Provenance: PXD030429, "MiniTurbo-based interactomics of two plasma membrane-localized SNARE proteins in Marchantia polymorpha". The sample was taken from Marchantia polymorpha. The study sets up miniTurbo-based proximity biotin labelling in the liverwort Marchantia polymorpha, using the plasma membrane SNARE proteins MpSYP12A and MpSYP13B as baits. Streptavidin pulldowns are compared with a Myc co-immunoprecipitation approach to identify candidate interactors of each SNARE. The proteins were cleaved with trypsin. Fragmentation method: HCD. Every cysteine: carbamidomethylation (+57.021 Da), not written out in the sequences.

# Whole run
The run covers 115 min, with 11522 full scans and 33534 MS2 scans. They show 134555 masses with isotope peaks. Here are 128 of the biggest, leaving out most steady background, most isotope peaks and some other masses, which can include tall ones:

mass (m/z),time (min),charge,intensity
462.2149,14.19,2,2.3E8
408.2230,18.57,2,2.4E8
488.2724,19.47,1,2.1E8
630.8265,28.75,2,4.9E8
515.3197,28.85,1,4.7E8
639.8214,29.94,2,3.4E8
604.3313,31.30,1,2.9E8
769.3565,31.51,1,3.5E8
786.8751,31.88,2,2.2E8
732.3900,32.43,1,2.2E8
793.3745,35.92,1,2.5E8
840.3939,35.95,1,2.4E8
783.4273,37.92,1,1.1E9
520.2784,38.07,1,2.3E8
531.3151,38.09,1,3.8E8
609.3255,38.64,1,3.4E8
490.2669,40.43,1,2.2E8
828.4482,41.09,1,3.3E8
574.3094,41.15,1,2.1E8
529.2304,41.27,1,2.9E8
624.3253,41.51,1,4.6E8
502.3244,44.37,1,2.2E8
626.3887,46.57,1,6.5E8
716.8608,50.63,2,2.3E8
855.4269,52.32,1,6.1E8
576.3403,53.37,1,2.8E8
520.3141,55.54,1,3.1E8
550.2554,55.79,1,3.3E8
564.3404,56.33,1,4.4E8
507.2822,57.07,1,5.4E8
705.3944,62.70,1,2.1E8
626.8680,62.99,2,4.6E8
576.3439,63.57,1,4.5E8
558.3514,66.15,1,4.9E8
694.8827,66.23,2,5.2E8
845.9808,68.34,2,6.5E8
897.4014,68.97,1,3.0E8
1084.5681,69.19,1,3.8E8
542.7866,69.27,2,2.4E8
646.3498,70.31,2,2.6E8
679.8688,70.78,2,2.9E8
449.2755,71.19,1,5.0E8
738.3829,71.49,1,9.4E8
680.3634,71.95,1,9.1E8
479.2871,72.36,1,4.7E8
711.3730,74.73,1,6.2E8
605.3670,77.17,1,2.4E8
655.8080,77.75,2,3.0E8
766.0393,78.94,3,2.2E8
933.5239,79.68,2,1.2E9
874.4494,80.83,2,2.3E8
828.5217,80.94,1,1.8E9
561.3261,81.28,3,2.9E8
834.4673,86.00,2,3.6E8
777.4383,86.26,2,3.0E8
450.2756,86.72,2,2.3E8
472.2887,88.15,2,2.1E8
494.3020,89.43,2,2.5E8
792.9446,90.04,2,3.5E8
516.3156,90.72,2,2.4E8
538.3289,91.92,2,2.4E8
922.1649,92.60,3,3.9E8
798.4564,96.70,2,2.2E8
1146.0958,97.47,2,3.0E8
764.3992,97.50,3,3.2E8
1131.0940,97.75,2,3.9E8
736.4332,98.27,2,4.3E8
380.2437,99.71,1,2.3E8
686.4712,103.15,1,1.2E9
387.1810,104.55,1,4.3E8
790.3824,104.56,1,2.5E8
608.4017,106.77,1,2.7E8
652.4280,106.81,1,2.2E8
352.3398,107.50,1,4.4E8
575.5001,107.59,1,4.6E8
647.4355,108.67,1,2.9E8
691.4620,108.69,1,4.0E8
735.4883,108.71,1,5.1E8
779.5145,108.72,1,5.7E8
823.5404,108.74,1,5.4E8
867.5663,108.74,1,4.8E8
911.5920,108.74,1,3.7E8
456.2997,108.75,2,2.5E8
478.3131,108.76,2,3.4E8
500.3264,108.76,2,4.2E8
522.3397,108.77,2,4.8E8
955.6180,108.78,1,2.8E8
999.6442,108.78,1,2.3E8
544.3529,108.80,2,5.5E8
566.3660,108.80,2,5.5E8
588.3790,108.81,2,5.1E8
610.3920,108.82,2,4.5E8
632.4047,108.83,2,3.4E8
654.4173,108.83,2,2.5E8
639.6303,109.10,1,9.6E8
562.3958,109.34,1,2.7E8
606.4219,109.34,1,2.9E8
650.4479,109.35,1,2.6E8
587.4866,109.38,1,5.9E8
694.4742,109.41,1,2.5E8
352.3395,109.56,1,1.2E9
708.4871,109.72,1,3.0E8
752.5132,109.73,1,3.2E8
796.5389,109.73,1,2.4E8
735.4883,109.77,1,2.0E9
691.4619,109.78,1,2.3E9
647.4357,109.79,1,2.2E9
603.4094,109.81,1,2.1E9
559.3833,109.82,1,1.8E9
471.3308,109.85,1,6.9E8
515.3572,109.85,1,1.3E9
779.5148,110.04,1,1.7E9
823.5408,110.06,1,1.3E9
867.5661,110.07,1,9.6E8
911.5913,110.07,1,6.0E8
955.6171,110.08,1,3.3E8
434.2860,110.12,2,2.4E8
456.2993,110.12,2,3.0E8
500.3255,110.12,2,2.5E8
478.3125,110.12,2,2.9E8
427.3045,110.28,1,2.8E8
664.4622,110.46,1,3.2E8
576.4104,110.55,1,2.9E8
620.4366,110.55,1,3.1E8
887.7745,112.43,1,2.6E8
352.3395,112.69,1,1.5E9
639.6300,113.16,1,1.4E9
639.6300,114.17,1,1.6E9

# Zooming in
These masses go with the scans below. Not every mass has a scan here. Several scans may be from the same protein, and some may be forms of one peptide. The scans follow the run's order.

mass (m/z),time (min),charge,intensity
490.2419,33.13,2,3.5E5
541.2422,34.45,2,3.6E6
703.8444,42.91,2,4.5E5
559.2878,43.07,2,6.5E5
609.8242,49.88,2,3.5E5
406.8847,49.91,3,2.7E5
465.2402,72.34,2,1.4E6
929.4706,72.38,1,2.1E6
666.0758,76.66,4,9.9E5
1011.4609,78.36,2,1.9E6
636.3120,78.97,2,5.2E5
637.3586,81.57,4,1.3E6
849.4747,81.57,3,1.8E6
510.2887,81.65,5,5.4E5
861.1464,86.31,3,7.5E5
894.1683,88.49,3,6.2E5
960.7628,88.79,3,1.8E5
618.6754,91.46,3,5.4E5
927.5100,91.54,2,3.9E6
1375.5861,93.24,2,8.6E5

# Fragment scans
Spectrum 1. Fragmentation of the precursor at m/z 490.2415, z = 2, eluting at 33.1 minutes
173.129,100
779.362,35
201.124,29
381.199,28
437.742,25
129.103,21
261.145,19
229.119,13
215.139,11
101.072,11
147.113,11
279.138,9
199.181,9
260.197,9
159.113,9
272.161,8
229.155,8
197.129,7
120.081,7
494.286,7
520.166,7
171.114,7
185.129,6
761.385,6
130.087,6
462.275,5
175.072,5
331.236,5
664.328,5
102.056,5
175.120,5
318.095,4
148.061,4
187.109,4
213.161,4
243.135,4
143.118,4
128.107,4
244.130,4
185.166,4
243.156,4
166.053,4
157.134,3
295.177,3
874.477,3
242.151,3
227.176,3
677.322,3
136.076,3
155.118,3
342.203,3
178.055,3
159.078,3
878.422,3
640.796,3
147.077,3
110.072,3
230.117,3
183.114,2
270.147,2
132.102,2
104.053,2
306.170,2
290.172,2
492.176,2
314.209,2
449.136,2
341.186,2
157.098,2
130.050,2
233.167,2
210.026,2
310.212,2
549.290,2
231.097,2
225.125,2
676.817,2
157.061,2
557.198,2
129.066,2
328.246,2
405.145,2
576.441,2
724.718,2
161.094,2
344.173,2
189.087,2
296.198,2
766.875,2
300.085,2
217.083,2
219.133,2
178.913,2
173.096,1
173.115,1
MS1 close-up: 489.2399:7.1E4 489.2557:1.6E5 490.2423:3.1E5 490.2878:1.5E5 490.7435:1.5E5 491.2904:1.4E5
Putative peptide: TVDSDMALK 0.99
Source protein: Clathrin heavy chain (AXG93_2402s1260, A0A176VTJ1)
Fragment annotation:
imm. M 104.053
y1-18 129.103
y1-17 130.087
y1 147.113
a2 173.129
b2-18 183.114
b2 201.124
y2 260.197
int DSD-18 300.085
y3-17 314.209
int DSD 318.095
y3 331.236
int SDMA 405.145
int DSDM 449.136
y4 462.275
y6 664.328
y7 779.362
y8 878.422

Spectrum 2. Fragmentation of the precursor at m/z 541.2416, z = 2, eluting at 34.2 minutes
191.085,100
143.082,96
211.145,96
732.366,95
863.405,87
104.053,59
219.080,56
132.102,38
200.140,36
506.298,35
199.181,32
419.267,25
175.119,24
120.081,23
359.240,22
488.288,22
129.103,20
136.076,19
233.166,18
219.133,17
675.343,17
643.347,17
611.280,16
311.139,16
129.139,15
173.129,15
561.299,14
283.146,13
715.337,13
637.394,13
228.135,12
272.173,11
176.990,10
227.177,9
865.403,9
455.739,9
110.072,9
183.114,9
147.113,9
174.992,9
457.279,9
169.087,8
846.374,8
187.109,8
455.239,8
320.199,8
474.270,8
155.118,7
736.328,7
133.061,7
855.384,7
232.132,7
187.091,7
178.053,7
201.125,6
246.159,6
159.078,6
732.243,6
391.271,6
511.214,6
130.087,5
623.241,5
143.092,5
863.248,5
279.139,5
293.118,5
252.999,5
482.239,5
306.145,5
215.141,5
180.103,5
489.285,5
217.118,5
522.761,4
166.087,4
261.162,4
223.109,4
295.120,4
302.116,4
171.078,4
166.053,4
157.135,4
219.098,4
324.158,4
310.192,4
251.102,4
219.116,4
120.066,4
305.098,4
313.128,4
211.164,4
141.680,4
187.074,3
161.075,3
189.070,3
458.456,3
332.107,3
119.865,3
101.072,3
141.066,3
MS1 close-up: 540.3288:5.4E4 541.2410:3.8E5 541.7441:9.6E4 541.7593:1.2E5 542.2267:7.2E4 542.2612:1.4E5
Putative peptide: SMMGNSDLAR 0.99
Source protein: Large ribosomal subunit protein uL4 C-terminal domain-containing protein (AXG93_2779s1090, A0A176W4M1)
Fragment annotation:
imm. M 104.053
y1 175.119
a2 191.085
b2 219.080
y2 246.159
b3-18 332.107
y3 359.240
y4 474.270
y5 561.299
y6 675.343
y7-17 715.337
y7 732.366
y8-17 846.374
y8 863.405

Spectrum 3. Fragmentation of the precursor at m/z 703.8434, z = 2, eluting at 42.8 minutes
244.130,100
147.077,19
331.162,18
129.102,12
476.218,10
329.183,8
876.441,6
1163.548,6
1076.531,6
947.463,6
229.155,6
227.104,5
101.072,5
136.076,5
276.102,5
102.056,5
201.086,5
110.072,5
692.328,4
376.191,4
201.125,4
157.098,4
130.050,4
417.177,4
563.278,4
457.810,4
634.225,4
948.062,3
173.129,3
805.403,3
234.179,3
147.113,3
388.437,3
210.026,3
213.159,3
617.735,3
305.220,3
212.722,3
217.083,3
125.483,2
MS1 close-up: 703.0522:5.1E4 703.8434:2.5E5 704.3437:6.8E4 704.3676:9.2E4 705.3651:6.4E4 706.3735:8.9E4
Putative peptide: YKEAAELAAESPQ 0.99
Source protein: Clathrin heavy chain (AXG93_2402s1260, A0A176VTJ1)
Fragment annotation:
imm. Q 101.072
imm. E 102.056
y1-17 130.050
imm. Y 136.076
y1 147.077
int EA 201.086
int ES 217.083
y2-17 227.104
y2 244.130
int KEA 329.183
y3 331.162
b5 563.278
b6 692.328
b7 805.403
b8 876.441
b10 1076.531
b11 1163.548

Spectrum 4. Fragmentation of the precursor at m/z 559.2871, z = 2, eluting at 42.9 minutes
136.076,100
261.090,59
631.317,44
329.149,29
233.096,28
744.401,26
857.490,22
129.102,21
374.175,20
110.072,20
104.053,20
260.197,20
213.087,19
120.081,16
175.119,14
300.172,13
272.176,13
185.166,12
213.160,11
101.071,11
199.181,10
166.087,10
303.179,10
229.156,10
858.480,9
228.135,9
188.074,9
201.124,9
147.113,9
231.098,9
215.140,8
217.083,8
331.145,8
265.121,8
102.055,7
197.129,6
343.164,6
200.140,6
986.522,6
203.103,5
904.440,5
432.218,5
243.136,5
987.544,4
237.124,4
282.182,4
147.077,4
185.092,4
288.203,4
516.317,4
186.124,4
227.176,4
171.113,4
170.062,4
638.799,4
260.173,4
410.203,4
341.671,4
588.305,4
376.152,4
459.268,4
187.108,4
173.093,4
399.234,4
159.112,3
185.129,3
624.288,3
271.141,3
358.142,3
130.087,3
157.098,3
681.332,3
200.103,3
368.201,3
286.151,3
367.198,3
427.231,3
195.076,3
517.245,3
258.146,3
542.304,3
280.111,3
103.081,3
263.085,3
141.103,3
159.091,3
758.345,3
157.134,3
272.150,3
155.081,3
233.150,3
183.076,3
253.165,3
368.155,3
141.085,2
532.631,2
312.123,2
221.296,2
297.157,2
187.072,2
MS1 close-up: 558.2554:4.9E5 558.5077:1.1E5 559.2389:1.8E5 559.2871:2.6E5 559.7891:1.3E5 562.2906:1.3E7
Putative peptide: MELIAQEQR 0.99
Source protein: Large ribosomal subunit protein uL4 C-terminal domain-containing protein (AXG93_2779s1090, A0A176W4M1)
Fragment annotation:
imm. Q 101.071
imm. E 102.055
imm. M 104.053
y1 175.119
a2 233.096
b2 261.090
y2-17 286.151
y2 303.179
b3 374.175
y3 432.218
y5 631.317
y6 744.401
y7 857.490
y8 986.522

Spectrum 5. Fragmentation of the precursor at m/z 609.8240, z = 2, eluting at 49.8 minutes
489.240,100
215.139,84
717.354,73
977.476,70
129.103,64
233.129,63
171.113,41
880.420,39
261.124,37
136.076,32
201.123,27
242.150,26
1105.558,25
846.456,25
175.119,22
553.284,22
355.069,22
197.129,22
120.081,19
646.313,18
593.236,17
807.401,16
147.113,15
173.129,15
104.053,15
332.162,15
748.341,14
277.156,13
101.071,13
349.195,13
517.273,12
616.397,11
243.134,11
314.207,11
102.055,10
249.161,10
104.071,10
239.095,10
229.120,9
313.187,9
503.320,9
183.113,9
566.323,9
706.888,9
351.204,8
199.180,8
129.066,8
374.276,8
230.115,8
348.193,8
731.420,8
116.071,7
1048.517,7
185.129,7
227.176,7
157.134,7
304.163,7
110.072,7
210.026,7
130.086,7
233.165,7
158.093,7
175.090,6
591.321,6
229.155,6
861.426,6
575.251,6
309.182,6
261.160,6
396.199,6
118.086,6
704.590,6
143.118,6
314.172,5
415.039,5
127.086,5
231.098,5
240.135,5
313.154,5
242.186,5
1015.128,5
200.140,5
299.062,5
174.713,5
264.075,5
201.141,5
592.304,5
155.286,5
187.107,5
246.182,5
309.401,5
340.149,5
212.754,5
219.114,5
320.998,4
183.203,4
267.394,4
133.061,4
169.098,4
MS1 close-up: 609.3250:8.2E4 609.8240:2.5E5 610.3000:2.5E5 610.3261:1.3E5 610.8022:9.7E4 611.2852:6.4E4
Putative peptide: IGAMDDIEKVK 0.99
Source protein: Large ribosomal subunit protein uL4 C-terminal domain-containing protein (AXG93_2779s1090, A0A176W4M1)
Fragment annotation:
imm. E 102.055
imm. M 104.053
y1-18 129.103
y1-17 130.086
a2 143.118
y1 147.113
b2 171.113
y2-17 229.155
b3 242.150
y2 246.182
y3 374.276
y4 503.320
y10(2+) 553.284
y5 616.397
y6 731.420
y7 846.456
y9 1048.517
y10 1105.558
Another precursor seems to contribute: EIPYAENVER/2 at m/z 610.30, with y1 175.119, b2 243.134, y2 304.163, y4 517.273, y5 646.313, y6 717.354, y7 880.420

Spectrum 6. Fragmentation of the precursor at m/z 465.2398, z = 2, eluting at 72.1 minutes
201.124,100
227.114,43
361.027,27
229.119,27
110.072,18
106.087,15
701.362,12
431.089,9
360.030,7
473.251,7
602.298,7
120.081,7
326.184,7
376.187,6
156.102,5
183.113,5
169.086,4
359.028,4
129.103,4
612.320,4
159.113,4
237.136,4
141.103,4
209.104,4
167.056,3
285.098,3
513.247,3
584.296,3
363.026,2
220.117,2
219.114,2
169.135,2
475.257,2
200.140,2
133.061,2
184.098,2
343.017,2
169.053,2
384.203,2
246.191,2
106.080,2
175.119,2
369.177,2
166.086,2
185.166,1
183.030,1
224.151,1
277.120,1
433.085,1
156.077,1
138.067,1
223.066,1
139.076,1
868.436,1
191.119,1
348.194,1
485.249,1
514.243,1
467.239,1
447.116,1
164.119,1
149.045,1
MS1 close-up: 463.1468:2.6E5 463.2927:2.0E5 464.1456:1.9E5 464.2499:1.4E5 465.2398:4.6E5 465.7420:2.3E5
Putative peptide: DIVEFVHA 0.99
Source protein: Large ribosomal subunit protein uL4 C-terminal domain-containing protein (AXG93_2779s1090, A0A176W4M1)
Fragment annotation:
imm. H 110.072
imm. F 120.081
a2 201.124
y2-18 209.104
y2 227.114
b2 229.119
int VH 237.136
int EF 277.120
y3 326.184
int VEF 376.187
int FVH 384.203
y4 473.251
int VEFV 475.257
int EFVH 513.247
y5 602.298
y6 701.362

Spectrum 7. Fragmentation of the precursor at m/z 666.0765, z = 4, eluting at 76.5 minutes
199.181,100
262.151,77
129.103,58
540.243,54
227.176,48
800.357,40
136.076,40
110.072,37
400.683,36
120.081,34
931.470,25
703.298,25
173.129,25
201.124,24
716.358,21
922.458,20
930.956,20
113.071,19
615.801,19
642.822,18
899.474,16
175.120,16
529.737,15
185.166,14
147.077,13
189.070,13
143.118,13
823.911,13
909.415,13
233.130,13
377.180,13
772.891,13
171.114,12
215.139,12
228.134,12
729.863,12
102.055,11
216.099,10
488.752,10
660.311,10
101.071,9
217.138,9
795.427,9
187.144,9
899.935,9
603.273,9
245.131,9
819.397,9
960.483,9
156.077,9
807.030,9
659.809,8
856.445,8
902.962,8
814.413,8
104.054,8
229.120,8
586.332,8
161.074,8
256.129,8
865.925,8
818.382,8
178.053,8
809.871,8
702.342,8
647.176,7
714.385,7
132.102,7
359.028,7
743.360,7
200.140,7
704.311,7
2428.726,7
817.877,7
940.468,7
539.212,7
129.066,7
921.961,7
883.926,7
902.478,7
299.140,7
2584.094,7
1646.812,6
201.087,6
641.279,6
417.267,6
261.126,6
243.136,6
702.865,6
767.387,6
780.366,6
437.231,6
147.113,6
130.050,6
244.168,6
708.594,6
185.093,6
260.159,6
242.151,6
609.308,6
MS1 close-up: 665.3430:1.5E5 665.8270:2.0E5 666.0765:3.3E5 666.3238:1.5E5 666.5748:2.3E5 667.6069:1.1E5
Putative peptide: IIIDTNHNPEHFLTTNPYYDSR as its M+1 isotope 0.90
Source protein: Clathrin heavy chain (AXG93_2402s1260, A0A176VTJ1)
Fragment annotation:
imm. E 102.055
imm. H 110.072
imm. F 120.081
imm. Y 136.076
y1 175.120
int LT-28 187.144
a2 199.181
int ID-28 201.124
int LT 215.139
int TN 216.099
b2 227.176
int ID 229.120
int PY-28 233.130
int PY 261.126
y2 262.151
y3 377.180
y6(2+) 400.683
int PYYD 539.212
y4 540.243
b11(2+) 642.822
y5 703.298
b12(2+) 716.358
b13(2+) 772.891
y6 800.357
b14-18(2+) 814.413
b16-18(2+) 921.961
b16-17(2+) 922.458
b16(2+) 930.956

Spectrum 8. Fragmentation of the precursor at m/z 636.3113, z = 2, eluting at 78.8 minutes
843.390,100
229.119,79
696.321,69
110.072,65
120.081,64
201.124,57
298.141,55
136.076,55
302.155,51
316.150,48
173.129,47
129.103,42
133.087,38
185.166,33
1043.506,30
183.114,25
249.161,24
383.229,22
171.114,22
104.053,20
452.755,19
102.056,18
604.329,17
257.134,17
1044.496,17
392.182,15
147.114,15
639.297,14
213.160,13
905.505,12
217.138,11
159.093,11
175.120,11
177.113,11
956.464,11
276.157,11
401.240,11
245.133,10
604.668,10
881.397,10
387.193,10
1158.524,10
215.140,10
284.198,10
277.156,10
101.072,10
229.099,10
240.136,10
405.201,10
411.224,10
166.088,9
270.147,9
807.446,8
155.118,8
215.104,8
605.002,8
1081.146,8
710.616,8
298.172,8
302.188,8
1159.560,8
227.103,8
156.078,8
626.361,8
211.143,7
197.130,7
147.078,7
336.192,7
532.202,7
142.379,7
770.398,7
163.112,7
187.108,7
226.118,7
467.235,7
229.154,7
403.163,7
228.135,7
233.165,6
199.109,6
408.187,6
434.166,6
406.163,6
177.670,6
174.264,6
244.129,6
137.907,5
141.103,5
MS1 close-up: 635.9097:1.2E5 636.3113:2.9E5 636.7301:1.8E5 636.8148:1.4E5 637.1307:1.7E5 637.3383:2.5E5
Putative peptide: LDSIFGSFEEK 0.99
Source protein: Large ribosomal subunit protein uL4 C-terminal domain-containing protein (AXG93_2779s1090, A0A176W4M1)
Fragment annotation:
imm. E 102.056
imm. F 120.081
y1-18 129.103
y1 147.114
a2 201.124
b2 229.119
y2 276.157
b3-18 298.141
b3 316.150
y3-18 387.193
y3 405.201
int FEE 406.163
b4-18 411.224
y5 639.297
y6 696.321
y7 843.390
y8 956.464
y9 1043.506
y10 1158.524

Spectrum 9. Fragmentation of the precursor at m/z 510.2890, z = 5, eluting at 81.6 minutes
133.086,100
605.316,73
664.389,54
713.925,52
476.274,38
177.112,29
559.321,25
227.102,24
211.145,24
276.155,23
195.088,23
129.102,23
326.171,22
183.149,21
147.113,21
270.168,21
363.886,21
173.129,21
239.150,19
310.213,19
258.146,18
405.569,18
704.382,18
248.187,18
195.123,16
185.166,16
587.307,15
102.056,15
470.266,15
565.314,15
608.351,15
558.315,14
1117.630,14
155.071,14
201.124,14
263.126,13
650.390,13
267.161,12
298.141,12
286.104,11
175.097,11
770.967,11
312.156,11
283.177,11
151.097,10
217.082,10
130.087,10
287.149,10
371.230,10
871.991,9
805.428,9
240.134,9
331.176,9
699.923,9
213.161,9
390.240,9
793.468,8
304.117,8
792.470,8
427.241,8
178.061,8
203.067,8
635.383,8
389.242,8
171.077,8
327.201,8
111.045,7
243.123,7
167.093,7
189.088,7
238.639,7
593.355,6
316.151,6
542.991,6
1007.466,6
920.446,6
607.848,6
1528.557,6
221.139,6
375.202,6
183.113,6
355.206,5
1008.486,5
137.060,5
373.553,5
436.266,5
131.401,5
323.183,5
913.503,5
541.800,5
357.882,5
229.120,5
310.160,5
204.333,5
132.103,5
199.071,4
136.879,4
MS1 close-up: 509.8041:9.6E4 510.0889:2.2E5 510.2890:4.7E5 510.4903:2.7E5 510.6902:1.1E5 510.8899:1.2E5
Putative peptide: GHKIEKVPEVPLVLSDTVESIEK as its M+1 isotope 0.99
Source protein: Large ribosomal subunit protein uL4 C-terminal domain-containing protein (AXG93_2779s1090, A0A176W4M1)
Fragment annotation:
imm. E 102.056
y1-18 129.102
y1-17 130.087
y1 147.113
a2 167.093
b2 195.088
y3(2+) 195.123
y4(2+) 238.639
y2-18 258.146
y2 276.155
int LSD-18 298.141
int VPL 310.213
int LSD 316.151
b3 323.183
int VPE 326.171
y3-18 371.230
y3 389.242
b11(3+) 405.569
b4 436.266
y4 476.274
b15(3+) 542.991
b10(2+) 559.321
b5 565.314
y5-18 587.307
y5 605.316
b11(2+) 607.848
b11(2+) M+1 608.351
b12(2+) 664.389
y6 704.382
b13(2+) 713.925
b7 792.470
b7 M+1 793.468
y7 805.428
b17-17(2+) 913.503
y8 920.446
b10 1117.630

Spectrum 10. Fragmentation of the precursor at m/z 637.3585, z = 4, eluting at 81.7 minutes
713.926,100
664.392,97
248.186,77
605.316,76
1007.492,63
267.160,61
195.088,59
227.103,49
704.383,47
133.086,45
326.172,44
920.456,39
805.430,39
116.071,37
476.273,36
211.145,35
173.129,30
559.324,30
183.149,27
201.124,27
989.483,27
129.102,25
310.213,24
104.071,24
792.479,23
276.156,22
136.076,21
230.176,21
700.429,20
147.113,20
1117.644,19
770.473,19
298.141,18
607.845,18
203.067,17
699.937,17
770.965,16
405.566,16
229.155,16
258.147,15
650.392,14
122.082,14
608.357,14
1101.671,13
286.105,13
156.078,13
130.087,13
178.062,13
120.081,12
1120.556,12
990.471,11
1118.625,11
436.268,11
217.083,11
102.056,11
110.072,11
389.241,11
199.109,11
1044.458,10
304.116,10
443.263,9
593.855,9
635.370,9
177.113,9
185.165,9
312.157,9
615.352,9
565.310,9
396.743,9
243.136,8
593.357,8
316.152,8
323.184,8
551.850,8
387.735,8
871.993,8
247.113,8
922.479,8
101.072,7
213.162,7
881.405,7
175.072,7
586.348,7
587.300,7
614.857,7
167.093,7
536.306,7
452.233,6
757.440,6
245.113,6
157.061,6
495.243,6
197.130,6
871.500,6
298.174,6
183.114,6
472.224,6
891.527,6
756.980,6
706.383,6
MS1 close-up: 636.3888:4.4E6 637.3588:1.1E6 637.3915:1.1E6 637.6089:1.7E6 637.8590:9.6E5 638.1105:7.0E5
Putative peptide: GHKIEKVPEVPLVLSDTVESIEK 0.99
Source protein: Large ribosomal subunit protein uL4 C-terminal domain-containing protein (AXG93_2779s1090, A0A176W4M1)
Fragment annotation:
imm. E 102.056
imm. H 110.072
y1-18 129.102
y1-17 130.087
y1 147.113
a2 167.093
int LS-28 173.129
int SD-28 175.072
int LS-18 183.114
int PL-28 183.149
int LV-28 185.165
b2 195.088
int VP 197.130
int PE-28 199.109
int LS 201.124
int SD 203.067
int PL 211.145
int LV 213.162
int DT 217.083
int PE 227.103
int IE 243.136
y2-18 258.147
y2 276.156
int SDT-18 286.105
int LSD-18 298.141
int SDT 304.116
int VPL 310.213
int LSD 316.152
b3 323.184
int VPE 326.172
b7-18(2+) 387.735
y3 389.241
b7(2+) 396.743
b11(3+) 405.566
b4 436.268
b12(3+) 443.263
y4 476.273
y9-18(2+) 495.243
int PEVPL 536.306
b10(2+) 559.324
b5 565.310
y5-18 587.300
y5 605.316
b11(2+) 607.845
b12(2+) 664.392
y6 704.383
y13-18(2+) 706.383
b13(2+) 713.926
b14(2+) 770.473
b7 792.479
y7 805.430
b16(2+) 871.500
y8 920.456
y9-18 989.483
y9-17 990.471
y9 1007.492
b10 1117.644

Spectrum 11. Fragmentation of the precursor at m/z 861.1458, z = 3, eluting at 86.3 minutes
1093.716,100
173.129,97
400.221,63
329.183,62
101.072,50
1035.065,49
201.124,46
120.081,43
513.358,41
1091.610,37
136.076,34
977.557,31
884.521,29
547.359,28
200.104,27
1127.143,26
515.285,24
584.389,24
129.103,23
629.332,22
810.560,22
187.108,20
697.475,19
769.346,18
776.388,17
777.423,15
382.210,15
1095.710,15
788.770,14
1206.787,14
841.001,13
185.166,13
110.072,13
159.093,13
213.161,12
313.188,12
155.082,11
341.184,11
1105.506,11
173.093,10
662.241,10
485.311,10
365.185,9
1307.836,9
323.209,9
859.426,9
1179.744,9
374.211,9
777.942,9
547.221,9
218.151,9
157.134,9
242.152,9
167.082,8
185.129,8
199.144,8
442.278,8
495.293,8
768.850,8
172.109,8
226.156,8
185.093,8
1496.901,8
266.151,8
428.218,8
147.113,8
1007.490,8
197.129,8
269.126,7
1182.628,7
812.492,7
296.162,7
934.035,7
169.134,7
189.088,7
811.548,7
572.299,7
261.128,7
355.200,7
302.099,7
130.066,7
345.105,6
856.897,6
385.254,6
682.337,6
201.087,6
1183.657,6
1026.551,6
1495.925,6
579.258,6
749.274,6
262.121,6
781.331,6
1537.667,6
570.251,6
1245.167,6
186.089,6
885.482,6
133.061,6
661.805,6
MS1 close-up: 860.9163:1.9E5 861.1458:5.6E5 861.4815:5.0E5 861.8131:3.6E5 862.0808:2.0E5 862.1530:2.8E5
Putative peptide: SIQALDGESGGASTTLPSVLLAPIRK 0.99
Source protein: Large ribosomal subunit protein uL4 C-terminal domain-containing protein (AXG93_2779s1090, A0A176W4M1)
Fragment annotation:
imm. Q 101.072
y1-18 129.103
y1 147.113
int AL-28 157.134
int PS-18 167.082
int QA-28 172.109
a2 173.129
int PS 185.093
int AL 185.129
int VL-28 185.166
int GGA 186.089
int SV 187.108
int ST 189.088
int QA 200.104
b2 201.124
int VL 213.161
int IQ 242.152
int DGE 302.099
int IQA 313.188
b3 329.183
b4-18 382.210
b4 400.221
int QALD 428.218
b5-18 495.293
y4 513.358
y10(2+) 547.359
y5 584.389
y6 697.475
y7 810.560
y16(2+) 812.492
y17(2+) 841.001
y18(2+) 884.521
y20(2+) 977.557
y21-17(2+) 1026.551
y21(2+) 1035.065
y22(2+) 1091.610
y10 1093.716
y23(2+) 1127.143
y24-17(2+) 1182.628
y11 1206.787
y12 1307.836
y14 1495.925

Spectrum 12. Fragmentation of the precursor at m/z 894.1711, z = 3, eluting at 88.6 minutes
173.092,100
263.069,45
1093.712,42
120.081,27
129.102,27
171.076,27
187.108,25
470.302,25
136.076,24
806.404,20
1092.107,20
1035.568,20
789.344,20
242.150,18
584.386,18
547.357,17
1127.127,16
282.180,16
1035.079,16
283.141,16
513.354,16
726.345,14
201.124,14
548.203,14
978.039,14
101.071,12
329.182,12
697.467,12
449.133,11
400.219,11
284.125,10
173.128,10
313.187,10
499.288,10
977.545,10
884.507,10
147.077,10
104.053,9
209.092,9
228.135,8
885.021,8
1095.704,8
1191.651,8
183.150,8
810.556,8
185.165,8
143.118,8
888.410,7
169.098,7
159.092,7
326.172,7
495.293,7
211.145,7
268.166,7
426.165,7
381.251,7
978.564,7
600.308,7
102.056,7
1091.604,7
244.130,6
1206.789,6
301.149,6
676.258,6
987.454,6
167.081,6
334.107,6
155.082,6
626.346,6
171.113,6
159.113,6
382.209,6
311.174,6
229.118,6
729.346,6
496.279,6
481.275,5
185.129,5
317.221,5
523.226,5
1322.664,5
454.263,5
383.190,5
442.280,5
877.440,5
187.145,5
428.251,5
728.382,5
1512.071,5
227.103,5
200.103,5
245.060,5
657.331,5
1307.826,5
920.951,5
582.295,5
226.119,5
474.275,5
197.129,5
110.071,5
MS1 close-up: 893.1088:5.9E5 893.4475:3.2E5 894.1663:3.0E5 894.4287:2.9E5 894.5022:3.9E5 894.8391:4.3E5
Relative to scan 11, this peptide measures about 99.08 Da heavier. Shared peaks include that scan's y10(2+), y11, y12, y18(2+), y20(2+), y21(2+), y22(2+) and y23(2+). Shifted by that mass: scan 11's b3 to 428.251 (b4 here), b4 to 499.288 (b5 here).
Putative peptide: VSIQALDGESGGASTTLPSVLLAPIRK 0.99
Source protein: Large ribosomal subunit protein uL4 C-terminal domain-containing protein (AXG93_2779s1090, A0A176W4M1)
Fragment annotation:
imm. Q 101.071
imm. E 102.056
y1-18 129.102
a2 159.113
b2-18 169.098
b2 187.108
b3-18 282.180
int SIQ-18 311.174
int IQA 313.187
int SIQ 329.182
int SIQA 400.219
b4 428.251
b5-18 481.275
b5 499.288
y4 513.354
y10(2+) 547.357
y5 584.386
y6 697.467
y7 810.556
y18(2+) 884.507
y20(2+) 977.545
y20(2+) M+1 978.039
y21(2+) 1035.079
y22(2+) 1091.604
y10 1093.712
y23(2+) 1127.127
y11 1206.789
y12 1307.826

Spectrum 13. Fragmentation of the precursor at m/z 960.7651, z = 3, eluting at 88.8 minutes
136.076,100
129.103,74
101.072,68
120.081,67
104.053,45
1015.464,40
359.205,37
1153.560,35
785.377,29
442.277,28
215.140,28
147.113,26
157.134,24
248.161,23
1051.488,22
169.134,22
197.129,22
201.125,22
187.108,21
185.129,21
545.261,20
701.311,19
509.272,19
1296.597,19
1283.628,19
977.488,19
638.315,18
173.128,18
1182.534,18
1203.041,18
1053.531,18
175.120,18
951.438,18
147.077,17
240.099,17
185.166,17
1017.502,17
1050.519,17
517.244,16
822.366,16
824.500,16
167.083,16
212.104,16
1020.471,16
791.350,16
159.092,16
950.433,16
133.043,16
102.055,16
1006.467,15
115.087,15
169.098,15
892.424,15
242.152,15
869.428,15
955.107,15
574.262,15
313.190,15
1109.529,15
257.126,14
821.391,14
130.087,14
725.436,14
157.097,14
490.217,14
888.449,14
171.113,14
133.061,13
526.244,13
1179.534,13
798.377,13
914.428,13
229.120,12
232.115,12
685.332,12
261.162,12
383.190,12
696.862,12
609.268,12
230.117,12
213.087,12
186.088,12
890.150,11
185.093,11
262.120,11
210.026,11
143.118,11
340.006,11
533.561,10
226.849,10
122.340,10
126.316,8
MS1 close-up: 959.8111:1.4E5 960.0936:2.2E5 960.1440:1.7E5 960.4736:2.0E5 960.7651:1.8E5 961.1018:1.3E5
Putative peptide: KSGEAWYQTMISDSDYTEFENFTK as its M+3 isotope 0.99
Source protein: Large ribosomal subunit protein uL4 C-terminal domain-containing protein (AXG93_2779s1090, A0A176W4M1)
Fragment annotation:
imm. Q 101.072
imm. E 102.055
imm. M 104.053
imm. F 120.081
y1-18 129.103
y1-17 130.087
imm. Y 136.076
y1 147.113
imm. W 159.092
y2 248.161
y4 509.272
b9-18(2+) 517.244
b9(2+) 526.244
y5 638.315
y6 785.377
b7 822.366
y7 914.428
b8 950.433
b8 M+1 951.438
y8 1015.464
b9 1051.488
b10 1182.534
y19(2+) 1203.041

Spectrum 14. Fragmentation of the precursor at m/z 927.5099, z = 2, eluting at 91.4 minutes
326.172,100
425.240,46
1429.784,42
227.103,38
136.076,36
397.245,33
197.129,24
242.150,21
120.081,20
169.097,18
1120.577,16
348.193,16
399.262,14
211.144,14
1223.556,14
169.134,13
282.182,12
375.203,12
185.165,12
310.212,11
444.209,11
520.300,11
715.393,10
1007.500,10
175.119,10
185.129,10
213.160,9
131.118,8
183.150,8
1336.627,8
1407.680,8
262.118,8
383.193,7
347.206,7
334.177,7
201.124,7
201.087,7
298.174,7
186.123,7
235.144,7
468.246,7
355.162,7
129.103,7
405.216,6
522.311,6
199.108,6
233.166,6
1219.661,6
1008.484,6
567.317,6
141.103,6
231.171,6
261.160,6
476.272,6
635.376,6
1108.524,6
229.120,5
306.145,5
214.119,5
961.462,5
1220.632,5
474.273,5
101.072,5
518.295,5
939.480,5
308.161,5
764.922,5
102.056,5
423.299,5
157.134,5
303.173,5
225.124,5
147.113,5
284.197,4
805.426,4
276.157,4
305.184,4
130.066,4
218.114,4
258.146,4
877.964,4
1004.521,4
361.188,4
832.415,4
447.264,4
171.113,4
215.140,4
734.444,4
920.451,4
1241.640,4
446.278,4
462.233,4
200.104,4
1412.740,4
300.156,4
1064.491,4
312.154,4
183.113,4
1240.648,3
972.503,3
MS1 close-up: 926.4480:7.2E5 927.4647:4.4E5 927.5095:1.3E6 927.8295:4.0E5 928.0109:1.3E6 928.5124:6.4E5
Against scan 10, this peptide measures about 692.40 Da lighter. The peaks in common include scan 10's y1, y2, y4, y7, y8 and y9. Moved by the same mass: scan 10's b10 to 425.240 (b4 here).
Putative peptide: VPEVPLVLSDTVESIEK 0.99
Source protein: Large ribosomal subunit protein uL4 C-terminal domain-containing protein (AXG93_2779s1090, A0A176W4M1)
Fragment annotation:
imm. E 102.056
y1-18 129.103
y1 147.113
a2 169.134
b2 197.129
y2-18 258.146
y2 276.157
a3 298.174
b3-18 308.161
int VPL 310.212
b3 326.172
a4 397.245
int PLVL 423.299
b4 425.240
y4 476.272
b6 635.376
y13(2+) 715.393
b7 734.444
y14(2+) 764.922
y7 805.426
y16(2+) 877.964
y8 920.451
y9 1007.500
y10 1120.577
y11 1219.661
y13-17 1412.740
y13 1429.784

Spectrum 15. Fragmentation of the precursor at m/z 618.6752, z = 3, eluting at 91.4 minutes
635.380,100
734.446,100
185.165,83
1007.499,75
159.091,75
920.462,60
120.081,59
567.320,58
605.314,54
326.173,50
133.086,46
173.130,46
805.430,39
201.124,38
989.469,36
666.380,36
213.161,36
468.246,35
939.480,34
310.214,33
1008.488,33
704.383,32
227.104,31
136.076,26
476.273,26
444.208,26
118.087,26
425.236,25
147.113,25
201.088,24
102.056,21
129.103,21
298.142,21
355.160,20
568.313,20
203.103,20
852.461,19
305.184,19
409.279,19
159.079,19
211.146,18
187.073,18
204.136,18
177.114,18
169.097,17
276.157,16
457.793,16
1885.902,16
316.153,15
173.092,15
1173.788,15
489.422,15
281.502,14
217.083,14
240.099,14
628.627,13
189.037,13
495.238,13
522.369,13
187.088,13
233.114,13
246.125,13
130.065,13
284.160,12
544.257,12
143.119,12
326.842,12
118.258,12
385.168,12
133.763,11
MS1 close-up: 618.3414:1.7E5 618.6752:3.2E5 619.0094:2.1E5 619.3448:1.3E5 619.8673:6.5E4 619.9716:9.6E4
Same neutral mass as scan 14, at another charge and at about the same time. The peaks in common include that scan's b6, b7, y1, y2, y4, y7, y8 and y9.
Putative peptide: VPEVPLVLSDTVESIEK 0.99
Source protein: Large ribosomal subunit protein uL4 C-terminal domain-containing protein (AXG93_2779s1090, A0A176W4M1)
Fragment annotation:
imm. E 102.056
y1-18 129.103
y1 147.113
y2 276.157
int LSD-18 298.142
int VPL 310.214
int LSD 316.153
b3 326.173
int VPLV 409.279
b4 425.236
y4 476.273
y9-18(2+) 495.238
y5 605.314
b6 635.380
y6 704.383
b7 734.446
y7 805.430
y8 920.462
y9-18 989.469
y9 1007.499

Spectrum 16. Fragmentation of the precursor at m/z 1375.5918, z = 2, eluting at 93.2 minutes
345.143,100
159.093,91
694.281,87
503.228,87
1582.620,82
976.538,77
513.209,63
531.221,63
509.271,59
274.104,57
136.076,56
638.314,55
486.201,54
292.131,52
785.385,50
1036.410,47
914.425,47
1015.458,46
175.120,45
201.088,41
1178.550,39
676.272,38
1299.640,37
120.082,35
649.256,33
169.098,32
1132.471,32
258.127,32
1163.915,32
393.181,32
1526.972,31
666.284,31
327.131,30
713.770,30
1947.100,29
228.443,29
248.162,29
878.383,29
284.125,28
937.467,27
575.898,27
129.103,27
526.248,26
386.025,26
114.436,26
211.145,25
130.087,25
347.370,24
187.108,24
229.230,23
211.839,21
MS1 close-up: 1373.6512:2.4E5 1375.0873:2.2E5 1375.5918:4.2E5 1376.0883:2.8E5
Putative peptide: SGEAWYQTMISDSDYTEFENFTK as its M+1 isotope 0.99
Source protein: Large ribosomal subunit protein uL4 C-terminal domain-containing protein (AXG93_2779s1090, A0A176W4M1)
Fragment annotation:
imm. F 120.082
y1-18 129.103
y1-17 130.087
imm. Y 136.076
imm. W 159.093
int EA 201.088
y2 248.162
b3 274.104
int YQ 292.131
b4-18 327.131
b4 345.143
a5 503.228
y4 509.271
b5-18 513.209
b5 531.221
y5 638.314
b6-18 676.272
b6 694.281
y6 785.385
y7 914.425
y8 1015.458
b9-18 1036.410
y9 1178.550

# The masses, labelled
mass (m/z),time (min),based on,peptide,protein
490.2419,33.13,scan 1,TVDSDMALK,Clathrin heavy chain (A0A176VTJ1)
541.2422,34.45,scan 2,SMMGNSDLAR,Large ribosomal subunit protein uL4 C-terminal domain-containing protein (A0A176W4M1)
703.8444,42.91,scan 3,YKEAAELAAESPQ,Clathrin heavy chain (A0A176VTJ1)
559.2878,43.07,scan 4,MELIAQEQR,Large ribosomal subunit protein uL4 C-terminal domain-containing protein (A0A176W4M1)
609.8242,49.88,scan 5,IGAMDDIEKVK,Large ribosomal subunit protein uL4 C-terminal domain-containing protein (A0A176W4M1)
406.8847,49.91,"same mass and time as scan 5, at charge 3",IGAMDDIEKVK,Large ribosomal subunit protein uL4 C-terminal domain-containing protein (A0A176W4M1)
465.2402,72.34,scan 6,DIVEFVHA,Large ribosomal subunit protein uL4 C-terminal domain-containing protein (A0A176W4M1)
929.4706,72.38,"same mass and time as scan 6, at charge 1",DIVEFVHA,Large ribosomal subunit protein uL4 C-terminal domain-containing protein (A0A176W4M1)
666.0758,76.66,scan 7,IIIDTNHNPEHFLTTNPYYDSR as its M+1 isotope,Clathrin heavy chain (A0A176VTJ1)
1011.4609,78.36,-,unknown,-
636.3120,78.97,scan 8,LDSIFGSFEEK,Large ribosomal subunit protein uL4 C-terminal domain-containing protein (A0A176W4M1)
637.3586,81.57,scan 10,GHKIEKVPEVPLVLSDTVESIEK,Large ribosomal subunit protein uL4 C-terminal domain-containing protein (A0A176W4M1)
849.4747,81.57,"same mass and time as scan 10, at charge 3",GHKIEKVPEVPLVLSDTVESIEK,Large ribosomal subunit protein uL4 C-terminal domain-containing protein (A0A176W4M1)
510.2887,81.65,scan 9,GHKIEKVPEVPLVLSDTVESIEK as its M+1 isotope,Large ribosomal subunit protein uL4 C-terminal domain-containing protein (A0A176W4M1)
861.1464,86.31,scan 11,SIQALDGESGGASTTLPSVLLAPIRK,Large ribosomal subunit protein uL4 C-terminal domain-containing protein (A0A176W4M1)
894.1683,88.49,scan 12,VSIQALDGESGGASTTLPSVLLAPIRK,Large ribosomal subunit protein uL4 C-terminal domain-containing protein (A0A176W4M1)
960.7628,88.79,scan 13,KSGEAWYQTMISDSDYTEFENFTK as its M+3 isotope,Large ribosomal subunit protein uL4 C-terminal domain-containing protein (A0A176W4M1)
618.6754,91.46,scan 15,VPEVPLVLSDTVESIEK,Large ribosomal subunit protein uL4 C-terminal domain-containing protein (A0A176W4M1)
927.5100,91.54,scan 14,VPEVPLVLSDTVESIEK,Large ribosomal subunit protein uL4 C-terminal domain-containing protein (A0A176W4M1)
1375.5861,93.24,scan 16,SGEAWYQTMISDSDYTEFENFTK as its M+1 isotope,Large ribosomal subunit protein uL4 C-terminal domain-containing protein (A0A176W4M1)

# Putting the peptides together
- Scans 1, 3 and 7: 3 peptides of Clathrin heavy chain (AXG93_2402s1260, A0A176VTJ1). These scans cover residues 390-402, 482-490 and 896-917 of its 1702 residues.
- Scans 2, 4, 5, 6, 8, 9, 10, 11, 12, 13, 14, 15 and 16: 11 peptides of Large ribosomal subunit protein uL4 C-terminal domain-containing protein (AXG93_2779s1090, A0A176W4M1). These scans cover residues 9-43, 142-164, 175-185, 262-272, 284-293, 340-348 and 375-398 of its 404 residues.